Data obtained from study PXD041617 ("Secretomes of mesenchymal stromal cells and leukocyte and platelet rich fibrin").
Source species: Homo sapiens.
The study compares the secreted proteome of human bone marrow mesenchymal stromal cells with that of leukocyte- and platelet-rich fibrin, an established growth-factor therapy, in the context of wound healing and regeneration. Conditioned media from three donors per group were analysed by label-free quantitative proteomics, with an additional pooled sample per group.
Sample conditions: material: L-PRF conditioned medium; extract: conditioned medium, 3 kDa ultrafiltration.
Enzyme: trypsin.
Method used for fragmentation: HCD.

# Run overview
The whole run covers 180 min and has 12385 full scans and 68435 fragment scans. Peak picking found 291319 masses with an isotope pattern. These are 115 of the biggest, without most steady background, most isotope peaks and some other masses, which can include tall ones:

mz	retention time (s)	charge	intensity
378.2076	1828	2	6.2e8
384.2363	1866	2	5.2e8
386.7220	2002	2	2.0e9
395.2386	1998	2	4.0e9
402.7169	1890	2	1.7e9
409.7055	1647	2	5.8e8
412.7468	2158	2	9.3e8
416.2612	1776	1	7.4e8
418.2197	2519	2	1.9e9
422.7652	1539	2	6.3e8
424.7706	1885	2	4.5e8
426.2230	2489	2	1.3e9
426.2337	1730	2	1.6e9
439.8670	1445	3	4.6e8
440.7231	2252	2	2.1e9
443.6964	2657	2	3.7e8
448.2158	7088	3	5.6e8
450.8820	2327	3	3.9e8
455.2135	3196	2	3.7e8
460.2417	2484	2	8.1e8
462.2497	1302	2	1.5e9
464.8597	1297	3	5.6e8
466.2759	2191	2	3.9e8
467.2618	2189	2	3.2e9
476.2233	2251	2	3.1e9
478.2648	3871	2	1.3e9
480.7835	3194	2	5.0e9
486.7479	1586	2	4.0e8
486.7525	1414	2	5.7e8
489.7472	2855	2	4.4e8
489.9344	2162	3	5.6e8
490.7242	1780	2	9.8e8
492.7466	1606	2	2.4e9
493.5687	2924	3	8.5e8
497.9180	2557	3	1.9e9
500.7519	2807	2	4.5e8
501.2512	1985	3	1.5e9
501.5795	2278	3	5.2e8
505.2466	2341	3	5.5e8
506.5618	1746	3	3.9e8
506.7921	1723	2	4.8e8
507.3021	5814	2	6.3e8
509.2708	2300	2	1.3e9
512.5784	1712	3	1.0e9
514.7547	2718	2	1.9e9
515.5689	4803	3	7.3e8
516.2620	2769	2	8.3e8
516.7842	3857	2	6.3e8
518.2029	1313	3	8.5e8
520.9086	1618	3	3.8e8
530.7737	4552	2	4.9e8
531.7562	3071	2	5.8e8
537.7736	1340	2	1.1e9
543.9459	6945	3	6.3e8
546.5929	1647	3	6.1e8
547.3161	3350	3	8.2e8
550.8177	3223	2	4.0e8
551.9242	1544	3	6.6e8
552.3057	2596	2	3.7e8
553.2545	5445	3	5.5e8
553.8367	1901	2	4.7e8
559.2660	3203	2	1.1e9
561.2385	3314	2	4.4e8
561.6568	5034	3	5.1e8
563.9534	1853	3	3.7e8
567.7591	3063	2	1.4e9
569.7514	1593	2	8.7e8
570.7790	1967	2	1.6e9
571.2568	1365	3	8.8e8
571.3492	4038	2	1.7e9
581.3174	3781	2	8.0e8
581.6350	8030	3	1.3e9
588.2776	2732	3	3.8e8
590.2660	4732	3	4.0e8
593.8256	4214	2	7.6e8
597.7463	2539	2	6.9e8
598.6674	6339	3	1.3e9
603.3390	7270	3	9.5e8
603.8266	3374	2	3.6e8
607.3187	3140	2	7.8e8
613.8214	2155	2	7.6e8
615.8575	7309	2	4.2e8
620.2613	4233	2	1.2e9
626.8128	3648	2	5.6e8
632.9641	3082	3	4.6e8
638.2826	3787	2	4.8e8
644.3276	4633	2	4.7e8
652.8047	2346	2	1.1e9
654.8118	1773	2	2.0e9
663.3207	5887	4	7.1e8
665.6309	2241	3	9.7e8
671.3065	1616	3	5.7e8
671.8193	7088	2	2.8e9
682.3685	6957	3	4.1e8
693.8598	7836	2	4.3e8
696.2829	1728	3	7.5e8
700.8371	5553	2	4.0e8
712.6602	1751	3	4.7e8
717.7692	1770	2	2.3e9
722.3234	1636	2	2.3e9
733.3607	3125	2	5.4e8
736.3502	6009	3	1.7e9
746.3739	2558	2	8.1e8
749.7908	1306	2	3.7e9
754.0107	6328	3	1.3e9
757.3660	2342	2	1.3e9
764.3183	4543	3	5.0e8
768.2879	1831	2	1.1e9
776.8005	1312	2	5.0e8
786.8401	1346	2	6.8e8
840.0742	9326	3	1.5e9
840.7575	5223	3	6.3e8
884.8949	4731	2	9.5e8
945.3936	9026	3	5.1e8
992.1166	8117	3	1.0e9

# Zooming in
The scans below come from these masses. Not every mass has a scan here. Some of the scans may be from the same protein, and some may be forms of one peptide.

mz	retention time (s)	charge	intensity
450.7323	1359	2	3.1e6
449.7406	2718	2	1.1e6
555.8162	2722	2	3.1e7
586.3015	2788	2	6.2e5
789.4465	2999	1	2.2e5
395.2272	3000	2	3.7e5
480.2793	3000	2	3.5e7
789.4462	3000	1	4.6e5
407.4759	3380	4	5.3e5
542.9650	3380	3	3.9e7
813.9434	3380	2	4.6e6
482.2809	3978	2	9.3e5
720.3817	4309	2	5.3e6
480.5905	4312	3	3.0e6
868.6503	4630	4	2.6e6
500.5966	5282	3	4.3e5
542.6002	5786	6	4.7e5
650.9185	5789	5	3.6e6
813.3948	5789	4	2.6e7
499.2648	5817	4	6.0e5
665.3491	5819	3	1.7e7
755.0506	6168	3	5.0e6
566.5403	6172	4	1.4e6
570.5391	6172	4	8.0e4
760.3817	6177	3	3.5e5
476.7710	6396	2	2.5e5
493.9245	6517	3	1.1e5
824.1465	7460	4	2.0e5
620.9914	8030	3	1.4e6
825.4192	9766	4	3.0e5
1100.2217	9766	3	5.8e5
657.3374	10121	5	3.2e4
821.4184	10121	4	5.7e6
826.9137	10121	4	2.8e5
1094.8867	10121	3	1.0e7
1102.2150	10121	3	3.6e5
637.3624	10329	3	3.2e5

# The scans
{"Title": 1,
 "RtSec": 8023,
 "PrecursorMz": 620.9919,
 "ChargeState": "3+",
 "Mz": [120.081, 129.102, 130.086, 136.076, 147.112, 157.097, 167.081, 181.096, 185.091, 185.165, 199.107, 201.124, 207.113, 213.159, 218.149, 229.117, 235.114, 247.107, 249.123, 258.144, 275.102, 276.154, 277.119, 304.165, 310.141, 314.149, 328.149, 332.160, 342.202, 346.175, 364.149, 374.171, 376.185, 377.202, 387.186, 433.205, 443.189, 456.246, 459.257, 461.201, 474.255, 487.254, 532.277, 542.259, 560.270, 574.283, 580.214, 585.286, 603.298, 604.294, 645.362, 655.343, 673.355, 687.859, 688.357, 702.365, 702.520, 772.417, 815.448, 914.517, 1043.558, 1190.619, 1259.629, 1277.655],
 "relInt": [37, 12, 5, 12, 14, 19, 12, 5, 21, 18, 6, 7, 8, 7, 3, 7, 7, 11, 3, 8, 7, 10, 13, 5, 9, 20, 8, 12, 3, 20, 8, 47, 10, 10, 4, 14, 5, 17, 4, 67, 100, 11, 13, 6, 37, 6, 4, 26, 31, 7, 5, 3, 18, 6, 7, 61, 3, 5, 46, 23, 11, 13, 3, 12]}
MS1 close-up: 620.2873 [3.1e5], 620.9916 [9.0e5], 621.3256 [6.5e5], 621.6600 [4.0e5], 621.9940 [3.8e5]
Match: [Glu->pyro-Glu]-EYVLPSFEVIVEPTEK (confidence 75%)
Source protein: Complement C3 (C3, P01024), if the peptide is right
Assignments:
Imm-F: 120.081
y1-H2O: 129.102
y1-NH3: 130.086
Imm-Y: 136.076
y1: 147.112
PS-CO internal: 157.097
PS-H2O internal: 167.081
PT-H2O internal: 181.096
PS internal: 185.091
VL-CO internal: 185.165
PT internal: 199.107
VL internal: 213.159
y4-NH3^2+: 229.117
a2: 247.107
FE-CO internal: 249.123
y2-H2O: 258.144
b2: 275.102
y2: 276.154
FE internal: 277.119
EPT-H2O internal: 310.141
PSF-H2O internal: 314.149
EPT internal: 328.149
PSF internal: 332.160
EVI internal: 342.202
a3: 346.175
SFE internal: 364.149
b3: 374.171
FEV internal: 376.185
y3: 377.202
y4-H2O: 456.246
a4: 459.257
PSFE internal: 461.201
y4: 474.255
b4: 487.254
PSFEV internal: 560.270
y5-H2O: 585.286
y5: 603.298
PSFEVI internal: 673.355
y12^2+: 687.859
y12^2+ isotope: 688.357
y6: 702.365
y7: 815.448
y8: 914.517
y9: 1043.558
y10: 1190.619
y11: 1277.655

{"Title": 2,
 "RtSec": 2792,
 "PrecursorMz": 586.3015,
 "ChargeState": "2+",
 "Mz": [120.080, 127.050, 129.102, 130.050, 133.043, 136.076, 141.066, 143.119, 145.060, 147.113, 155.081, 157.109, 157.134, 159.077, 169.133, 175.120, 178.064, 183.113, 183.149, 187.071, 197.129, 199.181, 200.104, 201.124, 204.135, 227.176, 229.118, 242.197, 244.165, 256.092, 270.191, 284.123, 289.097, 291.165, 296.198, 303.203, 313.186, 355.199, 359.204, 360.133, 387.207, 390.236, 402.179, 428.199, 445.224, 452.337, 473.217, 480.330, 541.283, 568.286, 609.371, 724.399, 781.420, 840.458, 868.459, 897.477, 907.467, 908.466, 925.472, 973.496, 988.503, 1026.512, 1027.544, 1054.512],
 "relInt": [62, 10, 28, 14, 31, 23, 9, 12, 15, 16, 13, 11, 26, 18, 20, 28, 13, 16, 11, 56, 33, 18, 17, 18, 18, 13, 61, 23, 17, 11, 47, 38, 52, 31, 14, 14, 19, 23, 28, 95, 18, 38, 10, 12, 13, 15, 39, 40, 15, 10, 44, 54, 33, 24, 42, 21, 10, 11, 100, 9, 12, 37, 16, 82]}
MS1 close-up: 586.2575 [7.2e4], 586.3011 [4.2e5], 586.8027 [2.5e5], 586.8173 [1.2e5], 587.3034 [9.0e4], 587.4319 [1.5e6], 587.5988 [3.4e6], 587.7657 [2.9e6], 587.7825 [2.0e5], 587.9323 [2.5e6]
Match: RIPIEDGSGEV (confidence 99%)
Source protein: Complement C3 (C3, P01024)
Assignments:
y2-H2O: 229.118
a2: 242.197
b2: 270.191
a4: 452.337
b4: 480.330
b5: 609.371
b6: 724.399
b7: 781.420
a8: 840.458
b8: 868.459
a9: 897.477
b9-H2O: 907.467
b9-H2O isotope: 908.466
b9: 925.472
b10: 1054.512

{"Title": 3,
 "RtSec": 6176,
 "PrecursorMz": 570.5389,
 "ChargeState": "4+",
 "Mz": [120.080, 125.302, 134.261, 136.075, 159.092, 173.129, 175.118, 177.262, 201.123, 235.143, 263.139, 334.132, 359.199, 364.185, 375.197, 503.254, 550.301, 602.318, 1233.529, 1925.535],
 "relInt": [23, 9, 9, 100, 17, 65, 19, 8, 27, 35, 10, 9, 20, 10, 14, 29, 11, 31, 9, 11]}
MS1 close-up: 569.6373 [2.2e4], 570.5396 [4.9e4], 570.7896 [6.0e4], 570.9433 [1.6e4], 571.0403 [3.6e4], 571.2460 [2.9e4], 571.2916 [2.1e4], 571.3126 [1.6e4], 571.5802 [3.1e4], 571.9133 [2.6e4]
Match: SLYVSATVILHSGSDM[Oxidation]VQAER (confidence 90%)
Source protein: Complement C3 (C3, P01024)
Assignments:
Imm-Y: 136.075
a2: 173.129
y1: 175.118
b2: 201.123
YV-CO internal: 235.143
YV internal: 263.139
b3: 364.185
y3: 375.197
y4: 503.254
y5: 602.318

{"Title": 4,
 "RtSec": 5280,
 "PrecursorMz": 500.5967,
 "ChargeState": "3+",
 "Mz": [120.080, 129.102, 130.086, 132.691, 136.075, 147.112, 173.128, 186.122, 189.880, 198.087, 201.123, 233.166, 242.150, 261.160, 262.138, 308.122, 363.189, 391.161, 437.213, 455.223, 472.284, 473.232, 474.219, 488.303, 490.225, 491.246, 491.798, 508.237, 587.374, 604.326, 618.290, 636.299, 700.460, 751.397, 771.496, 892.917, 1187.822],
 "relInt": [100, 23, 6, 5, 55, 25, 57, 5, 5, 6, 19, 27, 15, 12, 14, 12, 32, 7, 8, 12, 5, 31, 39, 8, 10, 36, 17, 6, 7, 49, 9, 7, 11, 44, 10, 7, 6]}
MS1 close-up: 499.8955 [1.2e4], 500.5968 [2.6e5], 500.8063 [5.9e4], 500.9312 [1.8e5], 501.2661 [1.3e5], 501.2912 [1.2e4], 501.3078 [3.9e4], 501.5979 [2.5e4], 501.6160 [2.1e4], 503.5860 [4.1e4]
Match: SLQSGYLFIQTDK (confidence 99%)
Source protein: Complement C3 (C3, P01024)
Assignments:
Imm-F: 120.080
y1-H2O: 129.102
y1-NH3: 130.086
Imm-Y: 136.075
y1: 147.112
a2: 173.128
b2: 201.123
LF-CO internal: 233.166
LQ internal: 242.150
LF internal: 261.160
y2: 262.138
SGY internal: 308.122
y3: 363.189
b5-H2O: 455.223
b5: 473.232
y4-NH3: 474.219
y4: 491.246
y5: 604.326
b6-H2O: 618.290
b6: 636.299
y6: 751.397

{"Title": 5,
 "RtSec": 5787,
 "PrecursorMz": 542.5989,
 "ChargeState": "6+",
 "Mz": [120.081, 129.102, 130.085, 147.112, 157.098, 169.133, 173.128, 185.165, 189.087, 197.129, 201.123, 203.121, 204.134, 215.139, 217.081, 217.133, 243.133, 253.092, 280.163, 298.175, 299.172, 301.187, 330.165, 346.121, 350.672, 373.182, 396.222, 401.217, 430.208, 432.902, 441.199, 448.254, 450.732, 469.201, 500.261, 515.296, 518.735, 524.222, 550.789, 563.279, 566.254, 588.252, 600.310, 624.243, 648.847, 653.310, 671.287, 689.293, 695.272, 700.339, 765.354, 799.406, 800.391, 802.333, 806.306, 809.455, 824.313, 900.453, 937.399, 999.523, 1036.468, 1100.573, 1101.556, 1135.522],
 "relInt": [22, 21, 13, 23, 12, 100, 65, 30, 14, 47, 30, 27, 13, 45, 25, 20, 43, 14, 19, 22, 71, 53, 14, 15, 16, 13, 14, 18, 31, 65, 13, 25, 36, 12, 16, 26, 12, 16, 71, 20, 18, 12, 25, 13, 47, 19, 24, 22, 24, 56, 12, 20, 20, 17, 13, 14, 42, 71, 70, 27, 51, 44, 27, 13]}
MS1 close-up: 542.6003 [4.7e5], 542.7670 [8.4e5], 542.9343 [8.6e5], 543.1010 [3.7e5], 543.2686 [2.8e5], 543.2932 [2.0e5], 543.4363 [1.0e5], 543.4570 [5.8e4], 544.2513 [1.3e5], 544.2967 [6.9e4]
Match: LESEETMVLEAHDAQGDVPVTVTVHDFPGK (confidence 99%)
Source protein: Complement C3 (C3, P01024)
Assignments:
Imm-F: 120.081
y1-H2O: 129.102
y1-NH3: 130.085
y1: 147.112
VP-CO internal: 169.133
VT-CO internal: 173.128
ES-CO internal: 189.087
VP internal: 197.129
VT internal: 201.123
y2: 204.134
a2: 215.139
ES internal: 217.081
b2: 243.133
HD internal: 253.092
PVT-H2O internal: 280.163
PVT internal: 298.175
y3: 301.187
b3: 330.165
ESE internal: 346.121
y6^2+: 350.672
y12^3+: 432.902
b4-H2O: 441.199
y4: 448.254
y8^2+: 450.732
y9^2+: 500.261
y10^2+: 550.789
y5: 563.279
b5: 588.252
y12^2+: 648.847
b6-H2O: 671.287
b6: 689.293
y6: 700.339
y7: 799.406
b7-H2O: 802.333
y8: 900.453
y9: 999.523
y10: 1100.573

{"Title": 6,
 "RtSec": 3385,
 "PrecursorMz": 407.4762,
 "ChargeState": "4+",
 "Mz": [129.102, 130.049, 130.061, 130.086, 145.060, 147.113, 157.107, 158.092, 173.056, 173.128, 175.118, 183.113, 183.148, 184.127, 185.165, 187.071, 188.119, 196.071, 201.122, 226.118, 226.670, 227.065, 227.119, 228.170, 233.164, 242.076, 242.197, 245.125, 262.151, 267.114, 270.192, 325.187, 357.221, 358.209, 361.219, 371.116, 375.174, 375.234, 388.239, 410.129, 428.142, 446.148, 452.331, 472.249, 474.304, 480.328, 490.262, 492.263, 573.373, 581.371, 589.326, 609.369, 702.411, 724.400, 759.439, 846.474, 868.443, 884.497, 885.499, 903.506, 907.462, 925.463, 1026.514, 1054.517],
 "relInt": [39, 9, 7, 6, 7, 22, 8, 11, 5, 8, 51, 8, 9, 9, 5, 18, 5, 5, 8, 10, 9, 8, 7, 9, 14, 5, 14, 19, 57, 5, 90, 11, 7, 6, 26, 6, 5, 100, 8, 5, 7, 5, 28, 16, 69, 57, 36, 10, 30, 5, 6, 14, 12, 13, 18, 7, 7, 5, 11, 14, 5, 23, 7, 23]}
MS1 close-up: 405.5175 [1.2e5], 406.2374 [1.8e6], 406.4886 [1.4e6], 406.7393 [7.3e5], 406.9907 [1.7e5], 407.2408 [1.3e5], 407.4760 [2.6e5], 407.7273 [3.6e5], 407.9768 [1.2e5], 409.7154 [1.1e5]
Against scan 2, this peptide measures about 455.29 Da heavier. Shared peaks include scan 2's b2, b4, b5, b6, b8, b9 and b10.
Match: RIPIEDGSGEVVLSR (confidence 99%)
Source protein: Complement C3 (C3, P01024)
Assignments:
GS internal: 145.060
y1-H2O: 157.107
y1-NH3: 158.092
DG internal: 173.056
LS-CO internal: 173.128
y1: 175.118
LS-H2O internal: 183.113
b3^2+: 184.127
GE internal: 187.071
y3^2+: 188.119
LS internal: 201.122
a2: 242.197
y2-NH3: 245.125
y2: 262.151
b2: 270.192
y3-H2O: 357.221
y3-NH3: 358.209
y3: 375.234
a4: 452.331
y4: 474.304
b4: 480.328
y5: 573.373
b5: 609.369
y6: 702.411
b6: 724.400
y7: 759.439
y8: 846.474
b8: 868.443
y9: 903.506
b9-H2O: 907.462
b9: 925.463
a10: 1026.514
b10: 1054.517

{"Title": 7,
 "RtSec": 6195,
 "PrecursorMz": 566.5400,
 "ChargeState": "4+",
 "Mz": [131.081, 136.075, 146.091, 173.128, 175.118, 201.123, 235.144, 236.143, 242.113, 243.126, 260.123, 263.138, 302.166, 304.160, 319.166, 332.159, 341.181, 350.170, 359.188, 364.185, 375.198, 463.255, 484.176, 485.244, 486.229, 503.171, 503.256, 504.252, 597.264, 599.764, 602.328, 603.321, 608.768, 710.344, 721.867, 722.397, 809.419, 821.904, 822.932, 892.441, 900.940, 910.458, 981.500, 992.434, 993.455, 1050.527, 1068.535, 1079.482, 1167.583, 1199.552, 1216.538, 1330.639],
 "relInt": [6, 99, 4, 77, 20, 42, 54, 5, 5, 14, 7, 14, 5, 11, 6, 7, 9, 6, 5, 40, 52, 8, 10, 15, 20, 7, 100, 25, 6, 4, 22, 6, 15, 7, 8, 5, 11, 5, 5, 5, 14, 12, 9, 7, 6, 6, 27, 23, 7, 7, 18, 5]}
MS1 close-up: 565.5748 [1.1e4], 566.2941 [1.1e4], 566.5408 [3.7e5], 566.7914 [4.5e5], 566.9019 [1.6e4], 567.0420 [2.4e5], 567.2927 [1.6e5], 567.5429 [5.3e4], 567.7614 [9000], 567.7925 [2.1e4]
Against scan 3, this peptide measures about 16.00 Da lighter. Shared peaks include that scan's b2, b3, y1, y3, y4 and y5.
Match: SLYVSATVILHSGSDMVQAER (confidence 99%)
Source protein: Complement C3 (C3, P01024)
Assignments:
Imm-Y: 136.075
a2: 173.128
y1: 175.118
b2: 201.123
YV-CO internal: 235.144
SAT-H2O internal: 242.113
y4-H2O^2+: 243.126
SAT internal: 260.123
YV internal: 263.138
y2: 304.160
YVS-H2O internal: 332.159
YVS internal: 350.170
b3: 364.185
y3: 375.198
b4: 463.255
y4-H2O: 485.244
y4-NH3: 486.229
y4: 503.256
y11-H2O^2+: 599.764
y5: 602.328
b6-H2O: 603.321
y11^2+: 608.768
y13^2+: 721.867
y15^2+: 821.904
y17-NH3^2+: 892.441
y17^2+: 900.940
y9: 992.434
y10: 1079.482
y11: 1216.538

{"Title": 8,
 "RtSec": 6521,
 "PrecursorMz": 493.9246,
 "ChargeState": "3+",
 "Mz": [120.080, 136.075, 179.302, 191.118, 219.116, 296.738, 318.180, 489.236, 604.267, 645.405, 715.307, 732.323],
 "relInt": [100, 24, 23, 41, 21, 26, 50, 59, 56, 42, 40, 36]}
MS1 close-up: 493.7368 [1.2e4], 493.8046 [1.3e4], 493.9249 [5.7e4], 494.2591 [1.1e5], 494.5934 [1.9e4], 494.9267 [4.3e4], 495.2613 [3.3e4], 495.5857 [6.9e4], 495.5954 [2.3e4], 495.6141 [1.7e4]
Match: AFVIFGIQDGEQR (confidence 90%)
Source protein: Complement C3 (C3, P01024)
Assignments:
Imm-F: 120.080
a2: 191.118
b2: 219.116
b3: 318.180
y4: 489.236
y5: 604.267
y6-NH3: 715.307
y6: 732.323

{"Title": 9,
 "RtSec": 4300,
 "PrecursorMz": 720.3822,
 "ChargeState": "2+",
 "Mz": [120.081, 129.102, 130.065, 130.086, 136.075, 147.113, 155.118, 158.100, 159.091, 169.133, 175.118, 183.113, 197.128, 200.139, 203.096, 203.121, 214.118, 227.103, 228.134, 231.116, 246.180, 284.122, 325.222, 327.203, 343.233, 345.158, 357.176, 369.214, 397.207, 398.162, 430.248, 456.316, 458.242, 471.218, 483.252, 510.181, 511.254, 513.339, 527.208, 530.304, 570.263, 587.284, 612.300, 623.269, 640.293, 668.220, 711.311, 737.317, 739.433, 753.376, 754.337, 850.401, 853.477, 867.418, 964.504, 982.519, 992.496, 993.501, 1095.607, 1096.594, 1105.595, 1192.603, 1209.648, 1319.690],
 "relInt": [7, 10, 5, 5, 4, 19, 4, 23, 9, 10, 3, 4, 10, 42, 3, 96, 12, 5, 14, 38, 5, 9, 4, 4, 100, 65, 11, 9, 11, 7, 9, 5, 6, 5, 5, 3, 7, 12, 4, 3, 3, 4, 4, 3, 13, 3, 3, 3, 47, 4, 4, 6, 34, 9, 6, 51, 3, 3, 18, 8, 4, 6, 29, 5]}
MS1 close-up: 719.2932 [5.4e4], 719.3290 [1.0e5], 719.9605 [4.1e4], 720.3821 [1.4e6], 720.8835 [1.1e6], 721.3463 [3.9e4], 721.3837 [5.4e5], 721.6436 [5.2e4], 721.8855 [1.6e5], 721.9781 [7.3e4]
Match: MVNIENPEGIPVK (confidence 99%)
Source protein: Complement C3 (C3, P01024)
Assignments:
y1-H2O: 129.102
y1-NH3: 130.086
y1: 147.113
PV-CO internal: 169.133
PV internal: 197.128
NI-CO internal: 200.139
a2: 203.121
VN internal: 214.118
PE internal: 227.103
NI internal: 228.134
b2: 231.116
y2: 246.180
PEG internal: 284.122
y3-H2O: 325.222
VNI internal: 327.203
y3: 343.233
b3: 345.158
NIE internal: 357.176
PEGI internal: 397.207
a4: 430.248
y4: 456.316
b4: 458.242
NIEN internal: 471.218
y9-NH3^2+: 483.252
y5: 513.339
b5-NH3: 570.263
b5: 587.284
y7: 739.433
y8: 853.477
y9-H2O: 964.504
y9: 982.519
y10: 1095.607
y11: 1209.648

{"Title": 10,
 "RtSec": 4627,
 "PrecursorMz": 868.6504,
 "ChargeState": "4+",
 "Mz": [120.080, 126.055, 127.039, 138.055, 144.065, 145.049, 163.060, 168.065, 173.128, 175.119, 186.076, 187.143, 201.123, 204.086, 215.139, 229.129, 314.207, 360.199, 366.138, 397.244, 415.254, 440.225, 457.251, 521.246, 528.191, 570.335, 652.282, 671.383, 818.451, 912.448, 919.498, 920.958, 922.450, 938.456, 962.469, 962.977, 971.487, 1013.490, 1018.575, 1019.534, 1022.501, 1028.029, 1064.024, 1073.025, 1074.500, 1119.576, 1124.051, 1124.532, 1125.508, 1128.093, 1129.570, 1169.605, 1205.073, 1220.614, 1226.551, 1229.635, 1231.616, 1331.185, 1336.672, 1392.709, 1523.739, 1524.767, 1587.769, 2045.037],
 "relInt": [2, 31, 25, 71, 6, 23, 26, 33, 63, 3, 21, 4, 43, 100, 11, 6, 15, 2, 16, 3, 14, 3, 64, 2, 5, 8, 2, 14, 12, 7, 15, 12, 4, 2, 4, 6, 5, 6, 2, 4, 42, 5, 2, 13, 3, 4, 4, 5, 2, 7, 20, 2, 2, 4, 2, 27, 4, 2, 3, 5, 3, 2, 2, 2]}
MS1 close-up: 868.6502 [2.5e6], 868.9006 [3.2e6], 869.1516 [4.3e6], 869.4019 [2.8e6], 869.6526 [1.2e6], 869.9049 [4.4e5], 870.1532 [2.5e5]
Match: none found

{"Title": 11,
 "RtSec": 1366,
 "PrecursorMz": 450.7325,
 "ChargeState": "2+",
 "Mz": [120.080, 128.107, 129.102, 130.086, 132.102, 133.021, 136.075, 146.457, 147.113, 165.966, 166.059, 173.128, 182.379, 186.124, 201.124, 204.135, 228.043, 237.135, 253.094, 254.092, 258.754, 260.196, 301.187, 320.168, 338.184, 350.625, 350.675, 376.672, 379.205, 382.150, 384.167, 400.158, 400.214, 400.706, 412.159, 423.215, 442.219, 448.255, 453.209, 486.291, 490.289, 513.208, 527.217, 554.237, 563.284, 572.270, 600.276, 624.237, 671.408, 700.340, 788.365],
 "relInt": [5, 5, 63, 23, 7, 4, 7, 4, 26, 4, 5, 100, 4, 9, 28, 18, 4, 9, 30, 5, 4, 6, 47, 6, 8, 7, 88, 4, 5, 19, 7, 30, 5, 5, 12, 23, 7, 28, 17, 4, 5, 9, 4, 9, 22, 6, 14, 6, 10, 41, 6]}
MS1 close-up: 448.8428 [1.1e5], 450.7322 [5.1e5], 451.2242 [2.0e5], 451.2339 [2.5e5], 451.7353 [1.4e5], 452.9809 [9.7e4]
Compared with scan 5, this peptide measures about 2350.10 Da lighter. Recurring here: scan 5's y1, y2, y3, y4, y5, y6 and y6^2+.
Match: TVHDFPGK (confidence 99%)
Source protein: Complement C3 (C3, P01024)
Assignments:
Imm-F: 120.080
y1-H2O: 129.102
y1-NH3: 130.086
y1: 147.113
a2: 173.128
y2-H2O: 186.124
b2: 201.124
y2: 204.135
VH internal: 237.135
HD internal: 253.094
y3: 301.187
b3-H2O: 320.168
b3: 338.184
y6^2+: 350.675
prec-NH3^2+: 442.219
y4: 448.255
b4: 453.209
y5: 563.284
b5: 600.276
y6: 700.340

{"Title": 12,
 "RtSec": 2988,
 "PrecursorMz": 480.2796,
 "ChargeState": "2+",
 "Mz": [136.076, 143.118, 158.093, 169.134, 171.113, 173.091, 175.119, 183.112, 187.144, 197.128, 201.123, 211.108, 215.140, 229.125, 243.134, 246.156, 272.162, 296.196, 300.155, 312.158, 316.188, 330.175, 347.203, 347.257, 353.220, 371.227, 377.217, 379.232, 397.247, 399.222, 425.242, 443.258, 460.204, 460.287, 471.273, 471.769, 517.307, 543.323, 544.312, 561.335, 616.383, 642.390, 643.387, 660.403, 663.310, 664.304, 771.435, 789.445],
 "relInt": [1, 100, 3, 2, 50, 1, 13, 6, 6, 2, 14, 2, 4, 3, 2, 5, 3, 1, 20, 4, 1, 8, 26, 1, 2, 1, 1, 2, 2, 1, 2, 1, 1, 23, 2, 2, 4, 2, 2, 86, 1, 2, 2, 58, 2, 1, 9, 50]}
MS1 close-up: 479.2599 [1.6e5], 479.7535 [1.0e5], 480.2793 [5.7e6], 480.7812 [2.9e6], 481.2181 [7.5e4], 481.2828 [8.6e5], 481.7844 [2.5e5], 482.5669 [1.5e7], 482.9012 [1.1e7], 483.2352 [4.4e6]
Match: GLEVTITAR (confidence 99%)
Source protein: Complement C3 (C3, P01024)
Assignments:
a2: 143.118
y1-NH3: 158.093
b2: 171.113
TA internal: 173.091
y1: 175.119
VT-H2O internal: 183.112
TI-CO internal: 187.144
TI-H2O internal: 197.128
VT internal: 201.123
TI internal: 215.140
LE internal: 243.134
y2: 246.156
a3: 272.162
b3: 300.155
TIT internal: 316.188
y3-NH3: 330.175
y3: 347.203
a4: 371.227
b4: 399.222
y4-NH3: 443.258
y4: 460.287
prec-H2O^2+: 471.273
prec-NH3^2+: 471.769
y5-H2O: 543.323
y5-NH3: 544.312
y5: 561.335
y6-H2O: 642.390
y6: 660.403
y7-H2O: 771.435
y7: 789.445

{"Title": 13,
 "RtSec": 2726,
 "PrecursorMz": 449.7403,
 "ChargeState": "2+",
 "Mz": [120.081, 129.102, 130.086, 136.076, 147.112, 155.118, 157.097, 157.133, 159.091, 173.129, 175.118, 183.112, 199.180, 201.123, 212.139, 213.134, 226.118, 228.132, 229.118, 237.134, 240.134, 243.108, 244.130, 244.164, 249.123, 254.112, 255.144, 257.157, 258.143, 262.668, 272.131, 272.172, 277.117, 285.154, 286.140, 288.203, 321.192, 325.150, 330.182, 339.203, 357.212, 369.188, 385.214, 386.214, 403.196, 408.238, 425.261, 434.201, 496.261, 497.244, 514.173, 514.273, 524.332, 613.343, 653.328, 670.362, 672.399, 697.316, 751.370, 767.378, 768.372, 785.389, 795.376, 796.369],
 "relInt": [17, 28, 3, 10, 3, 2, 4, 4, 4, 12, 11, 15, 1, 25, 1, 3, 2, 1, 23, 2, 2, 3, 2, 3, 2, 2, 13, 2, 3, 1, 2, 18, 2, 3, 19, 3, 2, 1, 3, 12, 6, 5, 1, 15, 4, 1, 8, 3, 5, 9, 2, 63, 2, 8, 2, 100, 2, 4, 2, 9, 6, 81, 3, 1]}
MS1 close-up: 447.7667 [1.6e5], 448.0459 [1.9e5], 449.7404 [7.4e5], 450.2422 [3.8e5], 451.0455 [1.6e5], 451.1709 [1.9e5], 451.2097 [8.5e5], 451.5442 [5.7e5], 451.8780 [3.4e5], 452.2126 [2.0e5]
Match: LDGVQNPR (confidence 99%)
Source protein: Complement C3 (C3, P01024)
Assignments:
GV-CO internal: 129.102
GV internal: 157.097
y1: 175.118
a2: 201.123
VQ internal: 228.132
b2: 229.118
QN internal: 243.108
y2-NH3: 255.144
a3: 258.143
y2: 272.172
GVQ internal: 285.154
b3: 286.140
y3-NH3: 369.188
y3: 386.214
y4-H2O: 496.261
y4-NH3: 497.244
y4: 514.273
y5: 613.343
y6: 670.362
y7-H2O: 767.378
y7: 785.389

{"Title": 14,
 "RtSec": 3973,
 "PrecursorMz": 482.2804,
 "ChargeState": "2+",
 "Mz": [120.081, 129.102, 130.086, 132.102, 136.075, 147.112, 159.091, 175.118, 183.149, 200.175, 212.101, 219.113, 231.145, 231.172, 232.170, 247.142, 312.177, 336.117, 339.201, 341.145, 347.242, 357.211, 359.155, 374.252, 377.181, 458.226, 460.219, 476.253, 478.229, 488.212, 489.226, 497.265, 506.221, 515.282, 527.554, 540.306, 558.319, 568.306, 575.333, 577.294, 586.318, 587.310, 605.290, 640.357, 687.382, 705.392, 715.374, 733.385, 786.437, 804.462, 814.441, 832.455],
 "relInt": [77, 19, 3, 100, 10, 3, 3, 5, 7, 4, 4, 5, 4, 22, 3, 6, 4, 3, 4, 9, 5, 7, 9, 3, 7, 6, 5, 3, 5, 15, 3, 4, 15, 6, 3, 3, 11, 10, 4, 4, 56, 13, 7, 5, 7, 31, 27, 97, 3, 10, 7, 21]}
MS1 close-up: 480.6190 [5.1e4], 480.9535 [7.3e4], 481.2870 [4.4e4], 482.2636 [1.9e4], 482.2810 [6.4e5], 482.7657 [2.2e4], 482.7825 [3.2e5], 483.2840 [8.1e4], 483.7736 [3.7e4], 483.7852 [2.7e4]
Match: KVEGTAFVI (confidence 99%)
Source protein: Complement C3 (C3, P01024)
Assignments:
Imm-F: 120.081
y1: 132.102
a2: 200.175
AF internal: 219.113
y2: 231.172
FV internal: 247.142
b3-H2O: 339.201
b3: 357.211
EGTA internal: 359.155
GTAF internal: 377.181
b5: 515.282
a6: 558.319
b6-H2O: 568.306
b6: 586.318
a7: 705.392
b7-H2O: 715.374
b7: 733.385
a8: 804.462
b8-H2O: 814.441
b8: 832.455

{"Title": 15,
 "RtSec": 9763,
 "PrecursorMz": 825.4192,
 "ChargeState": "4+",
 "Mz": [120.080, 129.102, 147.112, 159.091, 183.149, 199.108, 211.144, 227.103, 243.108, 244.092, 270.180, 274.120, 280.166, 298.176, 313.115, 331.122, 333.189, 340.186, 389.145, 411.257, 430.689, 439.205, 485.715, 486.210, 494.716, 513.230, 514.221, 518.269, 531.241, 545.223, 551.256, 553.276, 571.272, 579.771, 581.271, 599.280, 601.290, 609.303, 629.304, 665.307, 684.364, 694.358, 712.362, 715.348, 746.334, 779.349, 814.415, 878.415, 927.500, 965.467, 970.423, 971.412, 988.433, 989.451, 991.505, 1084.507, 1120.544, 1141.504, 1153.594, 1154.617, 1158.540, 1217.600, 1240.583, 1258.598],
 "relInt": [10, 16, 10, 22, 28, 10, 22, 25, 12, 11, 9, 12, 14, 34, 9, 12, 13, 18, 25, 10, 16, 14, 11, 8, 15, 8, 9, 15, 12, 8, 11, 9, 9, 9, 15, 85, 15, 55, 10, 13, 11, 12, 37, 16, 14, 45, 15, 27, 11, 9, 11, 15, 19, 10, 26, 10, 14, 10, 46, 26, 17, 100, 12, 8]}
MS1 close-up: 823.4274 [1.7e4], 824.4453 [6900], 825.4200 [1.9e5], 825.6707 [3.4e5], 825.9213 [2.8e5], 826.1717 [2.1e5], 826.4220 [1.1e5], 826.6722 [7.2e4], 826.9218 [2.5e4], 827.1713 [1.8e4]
Match: QDSLSSQNQLGVLPLSWDIPELVNM[Oxidation]GQWK (confidence 99%)
Source protein: Complement C3 (C3, P01024)
Assignments:
y1-H2O: 129.102
y1: 147.112
Imm-W: 159.091
LP-CO internal: 183.149
PE-CO internal: 199.108
LP internal: 211.144
PE internal: 227.103
QN internal: 243.108
b2: 244.092
LGV internal: 270.180
SW internal: 274.120
PLS-H2O internal: 280.166
PLS internal: 298.176
b3-H2O: 313.115
b3: 331.122
y2: 333.189
IPE internal: 340.186
SWD internal: 389.145
LPLS internal: 411.257
b5-H2O: 513.230
b5-NH3: 514.221
y4: 518.269
b5: 531.241
PLSWD internal: 599.280
y10^2+: 609.303
y5: 665.307
PLSWDI internal: 712.362
y6-CH4SO: 715.348
b7: 746.334
y6: 779.349
y7-CH4SO: 814.415
y7: 878.415
y8-CH4SO: 927.500
b9-H2O: 970.423
b9-NH3: 971.412
b9: 988.433
y8: 991.505
b10-NH3: 1084.507
y9: 1120.544
b11-NH3: 1141.504
y10-CH4SO: 1153.594
b11: 1158.540
y10: 1217.600
b12-NH3: 1240.583

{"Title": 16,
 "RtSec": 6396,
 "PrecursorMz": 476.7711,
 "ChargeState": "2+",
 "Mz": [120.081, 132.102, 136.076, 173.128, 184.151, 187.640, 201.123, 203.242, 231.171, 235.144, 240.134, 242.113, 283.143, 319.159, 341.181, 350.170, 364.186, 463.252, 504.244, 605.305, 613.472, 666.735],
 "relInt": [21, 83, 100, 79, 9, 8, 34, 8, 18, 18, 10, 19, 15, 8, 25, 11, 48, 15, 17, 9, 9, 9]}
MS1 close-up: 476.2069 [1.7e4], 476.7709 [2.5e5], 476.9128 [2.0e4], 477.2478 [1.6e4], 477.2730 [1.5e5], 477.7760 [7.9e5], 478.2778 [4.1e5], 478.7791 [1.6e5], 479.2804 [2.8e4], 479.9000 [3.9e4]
Match: SLYVSATVI (confidence 50%) or SIYVSATVI (confidence 50%)
The I/L forms fit the peaks equally well.
Source protein: Complement C3 (C3, P01024)
Assignments for the leading candidate:
y1: 132.102
Imm-Y: 136.076
a2: 173.128
b2: 201.123
y2: 231.171
YVS internal: 350.170
b3: 364.186
b4: 463.252

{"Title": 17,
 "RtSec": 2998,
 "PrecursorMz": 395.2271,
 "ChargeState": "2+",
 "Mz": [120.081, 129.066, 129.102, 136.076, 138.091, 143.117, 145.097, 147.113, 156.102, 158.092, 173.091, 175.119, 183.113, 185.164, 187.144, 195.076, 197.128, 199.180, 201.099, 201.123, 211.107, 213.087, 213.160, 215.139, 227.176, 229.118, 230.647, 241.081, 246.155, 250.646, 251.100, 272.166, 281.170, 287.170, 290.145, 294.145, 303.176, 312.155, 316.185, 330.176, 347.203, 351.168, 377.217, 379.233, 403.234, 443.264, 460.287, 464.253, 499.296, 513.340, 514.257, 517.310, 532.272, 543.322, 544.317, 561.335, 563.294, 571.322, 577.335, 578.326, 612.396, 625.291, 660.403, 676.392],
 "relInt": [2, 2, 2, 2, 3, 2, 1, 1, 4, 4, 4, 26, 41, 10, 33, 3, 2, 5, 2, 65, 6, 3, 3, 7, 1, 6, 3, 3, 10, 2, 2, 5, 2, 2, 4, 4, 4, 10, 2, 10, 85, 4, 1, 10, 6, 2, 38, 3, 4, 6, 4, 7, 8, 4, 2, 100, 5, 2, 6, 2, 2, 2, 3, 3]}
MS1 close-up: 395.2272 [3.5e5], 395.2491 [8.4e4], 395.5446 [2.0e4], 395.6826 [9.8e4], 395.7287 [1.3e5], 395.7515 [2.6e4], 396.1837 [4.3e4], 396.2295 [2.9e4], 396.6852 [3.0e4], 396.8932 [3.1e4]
Relative to scan 12, the neutral mass is about 170.11 Da lighter. The two peak together, so the shorter may have broken off the longer in the ion source. Shared peaks include that scan's y1, y2, y3, y4, y5 and y6. Shifted by that mass: that scan's b4 to 229.118 (b2 here).
Match: EVTITAR (confidence 99%)
Source protein: Complement C3 (C3, P01024)
Assignments:
TA-CO internal: 145.097
y1-NH3: 158.092
TA internal: 173.091
y1: 175.119
TI-CO internal: 187.144
TI-H2O internal: 197.128
a2: 201.123
b2-H2O: 211.107
TI internal: 215.139
b2: 229.118
y4^2+: 230.647
y2: 246.155
y5-H2O^2+: 272.166
y5^2+: 281.170
b3-H2O: 312.155
TIT internal: 316.185
y3-NH3: 330.176
y3: 347.203
y4-NH3: 443.264
y4: 460.287
y5-H2O: 543.322
y5: 561.335
y6: 660.403

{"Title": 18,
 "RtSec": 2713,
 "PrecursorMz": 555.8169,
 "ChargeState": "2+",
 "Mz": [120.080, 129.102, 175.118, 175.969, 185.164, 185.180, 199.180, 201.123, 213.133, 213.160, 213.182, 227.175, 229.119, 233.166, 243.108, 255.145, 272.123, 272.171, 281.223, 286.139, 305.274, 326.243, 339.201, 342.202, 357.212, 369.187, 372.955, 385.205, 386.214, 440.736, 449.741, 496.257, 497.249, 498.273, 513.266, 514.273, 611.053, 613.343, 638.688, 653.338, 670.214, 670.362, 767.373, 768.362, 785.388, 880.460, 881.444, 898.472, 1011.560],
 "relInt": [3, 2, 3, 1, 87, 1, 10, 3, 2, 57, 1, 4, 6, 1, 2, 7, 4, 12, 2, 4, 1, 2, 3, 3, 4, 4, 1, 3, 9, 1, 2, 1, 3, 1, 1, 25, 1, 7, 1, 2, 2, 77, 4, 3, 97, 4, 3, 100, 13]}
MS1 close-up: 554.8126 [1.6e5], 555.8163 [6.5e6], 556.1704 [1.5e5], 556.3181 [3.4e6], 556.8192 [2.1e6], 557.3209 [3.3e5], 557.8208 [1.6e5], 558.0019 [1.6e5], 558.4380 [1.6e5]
Compared with scan 13, the neutral mass is about 212.15 Da heavier. The peaks in common include that scan's y1, y2, y3, y4, y5, y6 and y7.
Match: VLLDGVQNPR (confidence 99%)
Source protein: Complement C3 (C3, P01024)
Assignments:
y1: 175.118
a2: 185.164
LL-CO internal: 199.180
LD-CO internal: 201.123
b2: 213.160
LL internal: 227.175
LD internal: 229.119
QN internal: 243.108
y2-NH3: 255.145
DGV internal: 272.123
y2: 272.171
LDG internal: 286.139
b3: 326.243
LLD internal: 342.202
y3-NH3: 369.187
LDGV internal: 385.205
y3: 386.214
y8-H2O^2+: 440.736
y8^2+: 449.741
y4-NH3: 497.249
y4: 514.273
y5: 613.343
y6-NH3: 653.338
y6: 670.362
y7-H2O: 767.373
y7-NH3: 768.362
y7: 785.388
y8-H2O: 880.460
y8-NH3: 881.444
y8: 898.472
y9: 1011.560

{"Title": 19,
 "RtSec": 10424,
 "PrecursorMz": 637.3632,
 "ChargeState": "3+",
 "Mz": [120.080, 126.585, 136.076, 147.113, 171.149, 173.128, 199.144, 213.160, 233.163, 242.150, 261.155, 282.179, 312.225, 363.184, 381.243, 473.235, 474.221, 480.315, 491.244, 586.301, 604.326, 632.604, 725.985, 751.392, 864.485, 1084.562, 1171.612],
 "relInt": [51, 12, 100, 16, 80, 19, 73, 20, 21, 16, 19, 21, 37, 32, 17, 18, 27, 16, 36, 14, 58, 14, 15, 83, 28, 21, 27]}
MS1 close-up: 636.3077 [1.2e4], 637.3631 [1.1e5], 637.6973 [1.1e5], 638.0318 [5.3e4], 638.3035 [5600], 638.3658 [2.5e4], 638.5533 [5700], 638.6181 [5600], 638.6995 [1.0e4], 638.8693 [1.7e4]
Relative to scan 4, this peptide measures about 410.30 Da heavier. The peaks in common include that scan's y1, y3, y4, y5 and y6.
Match: VVLVSLQSGYLFIQTDK (confidence 90%)
Source protein: Complement C3 (C3, P01024)
Assignments:
Imm-F: 120.080
Imm-Y: 136.076
y1: 147.113
a2: 171.149
b2: 199.144
VL internal: 213.160
LQ internal: 242.150
b3: 312.225
y3: 363.184
y4-H2O: 473.235
y4-NH3: 474.221
b5-H2O: 480.315
y4: 491.244
y10^2+: 586.301
y5: 604.326
y6: 751.392
y7: 864.485
y9: 1084.562
y10: 1171.612

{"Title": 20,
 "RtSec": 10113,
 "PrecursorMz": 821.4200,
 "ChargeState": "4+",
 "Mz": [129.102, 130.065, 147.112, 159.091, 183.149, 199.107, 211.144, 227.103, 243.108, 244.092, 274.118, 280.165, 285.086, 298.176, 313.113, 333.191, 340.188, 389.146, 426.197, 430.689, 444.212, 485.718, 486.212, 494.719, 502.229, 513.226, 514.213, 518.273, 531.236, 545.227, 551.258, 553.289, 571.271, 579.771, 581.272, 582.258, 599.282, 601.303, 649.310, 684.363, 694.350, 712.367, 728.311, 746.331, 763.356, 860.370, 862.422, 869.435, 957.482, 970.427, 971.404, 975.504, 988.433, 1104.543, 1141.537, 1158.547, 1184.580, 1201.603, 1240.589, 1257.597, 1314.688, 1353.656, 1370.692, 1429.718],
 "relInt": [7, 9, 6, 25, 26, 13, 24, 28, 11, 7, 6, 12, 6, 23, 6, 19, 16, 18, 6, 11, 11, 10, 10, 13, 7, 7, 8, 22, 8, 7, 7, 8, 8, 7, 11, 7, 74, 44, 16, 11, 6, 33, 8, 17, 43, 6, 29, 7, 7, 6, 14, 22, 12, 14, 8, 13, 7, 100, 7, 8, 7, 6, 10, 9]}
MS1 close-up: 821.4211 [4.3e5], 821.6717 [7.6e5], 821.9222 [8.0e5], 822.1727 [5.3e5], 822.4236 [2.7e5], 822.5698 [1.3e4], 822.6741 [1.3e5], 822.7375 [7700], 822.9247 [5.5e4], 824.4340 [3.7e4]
Compared with scan 15, this peptide measures about 16.00 Da lighter. Shared peaks include scan 15's b2, b5, b7, b9, b11, y1, y2 and y4. Shifted by that mass: that scan's y5 to 649.310, y6 to 763.356, y7 to 862.422, y8 to 975.504, y9 to 1104.543.
Match: QDSLSSQNQLGVLPLSWDIPELVNMGQWK (confidence 99%)
Source protein: Complement C3 (C3, P01024)
Assignments:
y1-H2O: 129.102
y1: 147.112
Imm-W: 159.091
LP-CO internal: 183.149
PE-CO internal: 199.107
LP internal: 211.144
PE internal: 227.103
QN internal: 243.108
b2: 244.092
SW internal: 274.118
PLS-H2O internal: 280.165
PLS internal: 298.176
b3-H2O: 313.113
y2: 333.191
IPE internal: 340.188
SWD internal: 389.146
b4-H2O: 426.197
b4: 444.212
LSWD internal: 502.229
b5-H2O: 513.226
b5-NH3: 514.213
y4: 518.273
b5: 531.236
PLSWD internal: 599.282
y10^2+: 601.303
y5: 649.310
PLSWDI internal: 712.367
b7-H2O: 728.311
b7: 746.331
y6: 763.356
b8: 860.370
y7: 862.422
b9-H2O: 970.427
b9-NH3: 971.404
y8: 975.504
b9: 988.433
y9: 1104.543
b11: 1158.547
y10-NH3: 1184.580
y10: 1201.603
b12-NH3: 1240.589
b12: 1257.597
y11: 1314.688
b13-NH3: 1353.656
b13: 1370.692
y12: 1429.718

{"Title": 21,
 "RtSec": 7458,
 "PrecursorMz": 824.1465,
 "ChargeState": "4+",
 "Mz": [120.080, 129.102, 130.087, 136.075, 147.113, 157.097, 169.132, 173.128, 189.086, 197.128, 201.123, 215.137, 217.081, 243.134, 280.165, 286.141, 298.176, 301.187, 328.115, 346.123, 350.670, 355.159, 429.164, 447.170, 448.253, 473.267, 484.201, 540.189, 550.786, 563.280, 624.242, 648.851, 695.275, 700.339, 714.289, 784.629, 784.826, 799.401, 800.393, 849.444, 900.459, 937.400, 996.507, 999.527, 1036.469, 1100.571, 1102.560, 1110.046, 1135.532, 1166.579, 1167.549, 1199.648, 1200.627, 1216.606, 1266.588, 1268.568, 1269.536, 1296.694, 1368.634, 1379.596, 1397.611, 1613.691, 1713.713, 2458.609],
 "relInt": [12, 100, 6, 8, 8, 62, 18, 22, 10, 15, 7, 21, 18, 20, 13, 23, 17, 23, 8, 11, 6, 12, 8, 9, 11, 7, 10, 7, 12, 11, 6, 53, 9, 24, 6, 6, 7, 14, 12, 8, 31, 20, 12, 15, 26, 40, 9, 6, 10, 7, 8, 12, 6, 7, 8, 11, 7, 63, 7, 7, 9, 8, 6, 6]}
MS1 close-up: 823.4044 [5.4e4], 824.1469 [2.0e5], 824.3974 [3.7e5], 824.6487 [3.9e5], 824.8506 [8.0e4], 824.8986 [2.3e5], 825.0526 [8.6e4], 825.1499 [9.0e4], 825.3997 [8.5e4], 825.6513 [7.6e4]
Compared with scan 5, this peptide measures about 43.01 Da heavier. Recurring here: scan 5's y6, y6^2+, y7, y8, y9, y10, y10^2+ and y12^2+. Shifted by that mass: scan 5's b2 to 286.141.
Match: [Carbamyl]-LESEETMVLEAHDAQGDVPVTVTVHDFPGK (confidence 85%)
Source protein: Complement C3 (C3, P01024)
Assignments:
Imm-F: 120.080
a1: 129.102
y1-NH3: 130.087
y1: 147.113
b1: 157.097
VP-CO internal: 169.132
VT-CO internal: 173.128
ES-CO internal: 189.086
VP internal: 197.128
VT internal: 201.123
LE-CO internal: 215.137
ES internal: 217.081
LE internal: 243.134
PVT-H2O internal: 280.165
b2: 286.141
PVT internal: 298.176
y3: 301.187
ESE-H2O internal: 328.115
ESE internal: 346.123
y6^2+: 350.670
b3-H2O: 355.159
SEET internal: 447.170
y4: 448.253
b4-H2O: 484.201
y10^2+: 550.786
y5: 563.280
y12^2+: 648.851
y6: 700.339
b6-H2O: 714.289
y7: 799.401
y8: 900.459
y9: 999.527
y10: 1100.571
y21^2+: 1110.046
y22^2+: 1166.579
y11: 1199.648
y12: 1296.694

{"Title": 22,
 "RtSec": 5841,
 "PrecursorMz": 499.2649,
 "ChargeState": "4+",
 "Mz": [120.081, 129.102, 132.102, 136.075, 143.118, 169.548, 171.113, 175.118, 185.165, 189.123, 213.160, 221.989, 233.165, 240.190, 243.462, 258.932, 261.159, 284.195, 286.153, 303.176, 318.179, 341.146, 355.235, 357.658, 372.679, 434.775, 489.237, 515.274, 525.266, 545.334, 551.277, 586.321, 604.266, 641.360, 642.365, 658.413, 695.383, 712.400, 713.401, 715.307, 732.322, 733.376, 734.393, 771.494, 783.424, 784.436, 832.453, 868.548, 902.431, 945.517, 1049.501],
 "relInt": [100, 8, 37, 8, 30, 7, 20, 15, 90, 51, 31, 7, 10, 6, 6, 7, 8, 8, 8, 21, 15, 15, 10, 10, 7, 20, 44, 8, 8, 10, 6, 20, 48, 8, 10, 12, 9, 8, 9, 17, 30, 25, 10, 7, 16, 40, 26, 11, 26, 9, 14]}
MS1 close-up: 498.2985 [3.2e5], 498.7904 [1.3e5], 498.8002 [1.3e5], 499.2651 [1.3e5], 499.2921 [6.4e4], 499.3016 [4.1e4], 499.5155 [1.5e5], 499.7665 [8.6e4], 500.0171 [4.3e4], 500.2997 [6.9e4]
Compared with scan 8, this peptide measures about 514.28 Da heavier. The peaks in common include scan 8's y4, y5 and y6. Shifted by that mass: that scan's b3 to 832.453 (b8 here).
Match: KVEGTAFVIFGIQDGEQR (confidence 99%)
Source protein: Complement C3 (C3, P01024)
Assignments:
Imm-F: 120.081
GI-CO internal: 143.118
GI internal: 171.113
y1: 175.118
VI-CO internal: 185.165
VI internal: 213.160
IF-CO internal: 233.165
IF internal: 261.159
y2-NH3: 286.153
y2: 303.176
AFV internal: 318.179
y6-H2O^2+: 357.658
y4: 489.237
b5: 515.274
b6: 586.321
y5: 604.266
y6-NH3: 715.307
y6: 732.322
b7: 733.376
b8: 832.453
y8: 902.431
b9: 945.517
y9: 1049.501

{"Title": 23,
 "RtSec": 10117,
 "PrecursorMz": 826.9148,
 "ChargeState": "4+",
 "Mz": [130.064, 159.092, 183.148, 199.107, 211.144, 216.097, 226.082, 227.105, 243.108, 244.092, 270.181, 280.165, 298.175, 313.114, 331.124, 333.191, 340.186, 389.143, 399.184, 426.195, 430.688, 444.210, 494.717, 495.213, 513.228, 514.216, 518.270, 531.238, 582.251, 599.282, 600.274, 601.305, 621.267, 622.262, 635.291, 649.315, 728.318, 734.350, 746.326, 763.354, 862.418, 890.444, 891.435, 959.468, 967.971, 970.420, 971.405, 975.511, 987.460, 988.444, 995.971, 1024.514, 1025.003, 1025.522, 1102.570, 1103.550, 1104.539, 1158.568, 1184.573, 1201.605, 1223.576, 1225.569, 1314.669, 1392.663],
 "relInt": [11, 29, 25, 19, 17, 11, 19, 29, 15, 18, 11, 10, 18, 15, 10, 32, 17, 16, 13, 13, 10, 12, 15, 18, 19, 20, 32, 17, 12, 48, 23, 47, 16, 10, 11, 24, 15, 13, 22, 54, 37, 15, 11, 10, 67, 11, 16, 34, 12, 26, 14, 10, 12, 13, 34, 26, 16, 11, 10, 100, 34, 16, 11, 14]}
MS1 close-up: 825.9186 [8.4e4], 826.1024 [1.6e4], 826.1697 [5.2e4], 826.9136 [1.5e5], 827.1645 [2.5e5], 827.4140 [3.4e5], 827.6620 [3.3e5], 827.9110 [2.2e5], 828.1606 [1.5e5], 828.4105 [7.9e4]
Compared with scan 20, the neutral mass is about 21.98 Da heavier. Recurring here: that scan's y5, y6, y7, y8, y9, y10, y10^2+ and y11.
Match: QDSLSSQNQLGVLPLSWDIPELVNMGQWK with a sodium ion in place of a proton (+21.982 Da) (unlocalised) (confidence 90%)
Source protein: Complement C3 (C3, P01024)
Assignments:
Imm-W: 159.092
LP-CO internal: 183.148
LP internal: 211.144
a2: 216.097
b2-H2O: 226.082
QN internal: 243.108
b2: 244.092
LGV internal: 270.181
PLS-H2O internal: 280.165
PLS internal: 298.175
b3-H2O: 313.114
b3: 331.124
y2: 333.191
IPE internal: 340.186
b4-H2O: 426.195
b4: 444.210
b5-H2O: 513.228
b5-NH3: 514.216
y4: 518.270
b5: 531.238
b6-H2O: 600.274
y10^2+: 601.305
PLSWD[Cation:Na] internal: 621.267
y5: 649.315
b7-H2O: 728.318
PLSWD[Cation:Na]I internal: 734.350
b7: 746.326
y6: 763.354
y7: 862.418
y16-NH3^2+: 959.468
y16^2+: 967.971
b9-H2O: 970.420
b9-NH3: 971.405
y8: 975.511
b9: 988.444
y17^2+: 1024.514
y19^2+: 1102.570
y9: 1104.539
y10-NH3: 1184.573
y10: 1201.605
y11: 1314.669

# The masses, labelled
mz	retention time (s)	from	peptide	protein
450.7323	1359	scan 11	TVHDFPGK	C3
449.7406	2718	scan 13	LDGVQNPR	C3
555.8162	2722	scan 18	VLLDGVQNPR	C3
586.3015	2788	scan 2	RIPIEDGSGEV	C3
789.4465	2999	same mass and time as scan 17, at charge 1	EVTITAR	C3
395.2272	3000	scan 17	EVTITAR	C3
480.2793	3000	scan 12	GLEVTITAR	C3
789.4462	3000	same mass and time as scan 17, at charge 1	EVTITAR	C3
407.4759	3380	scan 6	RIPIEDGSGEVVLSR	C3
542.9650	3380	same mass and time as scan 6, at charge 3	RIPIEDGSGEVVLSR	C3
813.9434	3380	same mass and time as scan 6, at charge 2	RIPIEDGSGEVVLSR	C3
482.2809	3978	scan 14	KVEGTAFVI	C3
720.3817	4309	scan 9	MVNIENPEGIPVK	C3
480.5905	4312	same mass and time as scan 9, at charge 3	MVNIENPEGIPVK	C3
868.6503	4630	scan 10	unlabelled	-
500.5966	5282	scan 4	SLQSGYLFIQTDK	C3
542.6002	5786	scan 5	LESEETMVLEAHDAQGDVPVTVTVHDFPGK	C3
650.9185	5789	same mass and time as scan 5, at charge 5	LESEETMVLEAHDAQGDVPVTVTVHDFPGK	C3
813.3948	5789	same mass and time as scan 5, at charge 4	LESEETMVLEAHDAQGDVPVTVTVHDFPGK	C3
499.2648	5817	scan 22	KVEGTAFVIFGIQDGEQR	C3
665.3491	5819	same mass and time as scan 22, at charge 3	KVEGTAFVIFGIQDGEQR	C3
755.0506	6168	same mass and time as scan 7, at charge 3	SLYVSATVILHSGSDMVQAER	C3
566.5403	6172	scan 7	SLYVSATVILHSGSDMVQAER	C3
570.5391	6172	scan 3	SLYVSATVILHSGSDM[Oxidation]VQAER	C3
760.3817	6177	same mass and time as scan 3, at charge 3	SLYVSATVILHSGSDM[Oxidation]VQAER	C3
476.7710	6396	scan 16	SLYVSATVI (I or L uncertain)	C3
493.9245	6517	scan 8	AFVIFGIQDGEQR	C3
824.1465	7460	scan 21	[Carbamyl]-LESEETMVLEAHDAQGDVPVTVTVHDFPGK	C3
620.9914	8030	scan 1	[Glu->pyro-Glu]-EYVLPSFEVIVEPTEK (uncertain)	C3, if the peptide is right
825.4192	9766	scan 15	QDSLSSQNQLGVLPLSWDIPELVNM[Oxidation]GQWK	C3
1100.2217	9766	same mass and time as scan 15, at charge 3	QDSLSSQNQLGVLPLSWDIPELVNM[Oxidation]GQWK	C3
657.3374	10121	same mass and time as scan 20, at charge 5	QDSLSSQNQLGVLPLSWDIPELVNMGQWK	C3
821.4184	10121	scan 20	QDSLSSQNQLGVLPLSWDIPELVNMGQWK	C3
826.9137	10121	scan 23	QDSLSSQNQLGVLPLSWDIPELVNMGQWK with a sodium ion in place of a proton (+21.982 Da); the site is not settled	C3
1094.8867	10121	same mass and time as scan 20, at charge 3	QDSLSSQNQLGVLPLSWDIPELVNMGQWK	C3
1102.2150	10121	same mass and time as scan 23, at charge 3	QDSLSSQNQLGVLPLSWDIPELVNMGQWK with a sodium ion in place of a proton (+21.982 Da); the site is not settled	C3
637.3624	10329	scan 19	VVLVSLQSGYLFIQTDK	C3

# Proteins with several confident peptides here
- Scans 2, 3, 4, 5, 6, 7, 8, 9, 11, 12, 13, 14, 15, 16, 17, 18, 19, 20, 21, 22 and 23: 17 peptides of Complement C3 (C3, P01024). These scans cover residues 36-65, 120-136, 164-205, 250-258, 264-281, 290-304, 306-315 and 323-343 of its 1663 residues. Scan 1 may belong here too.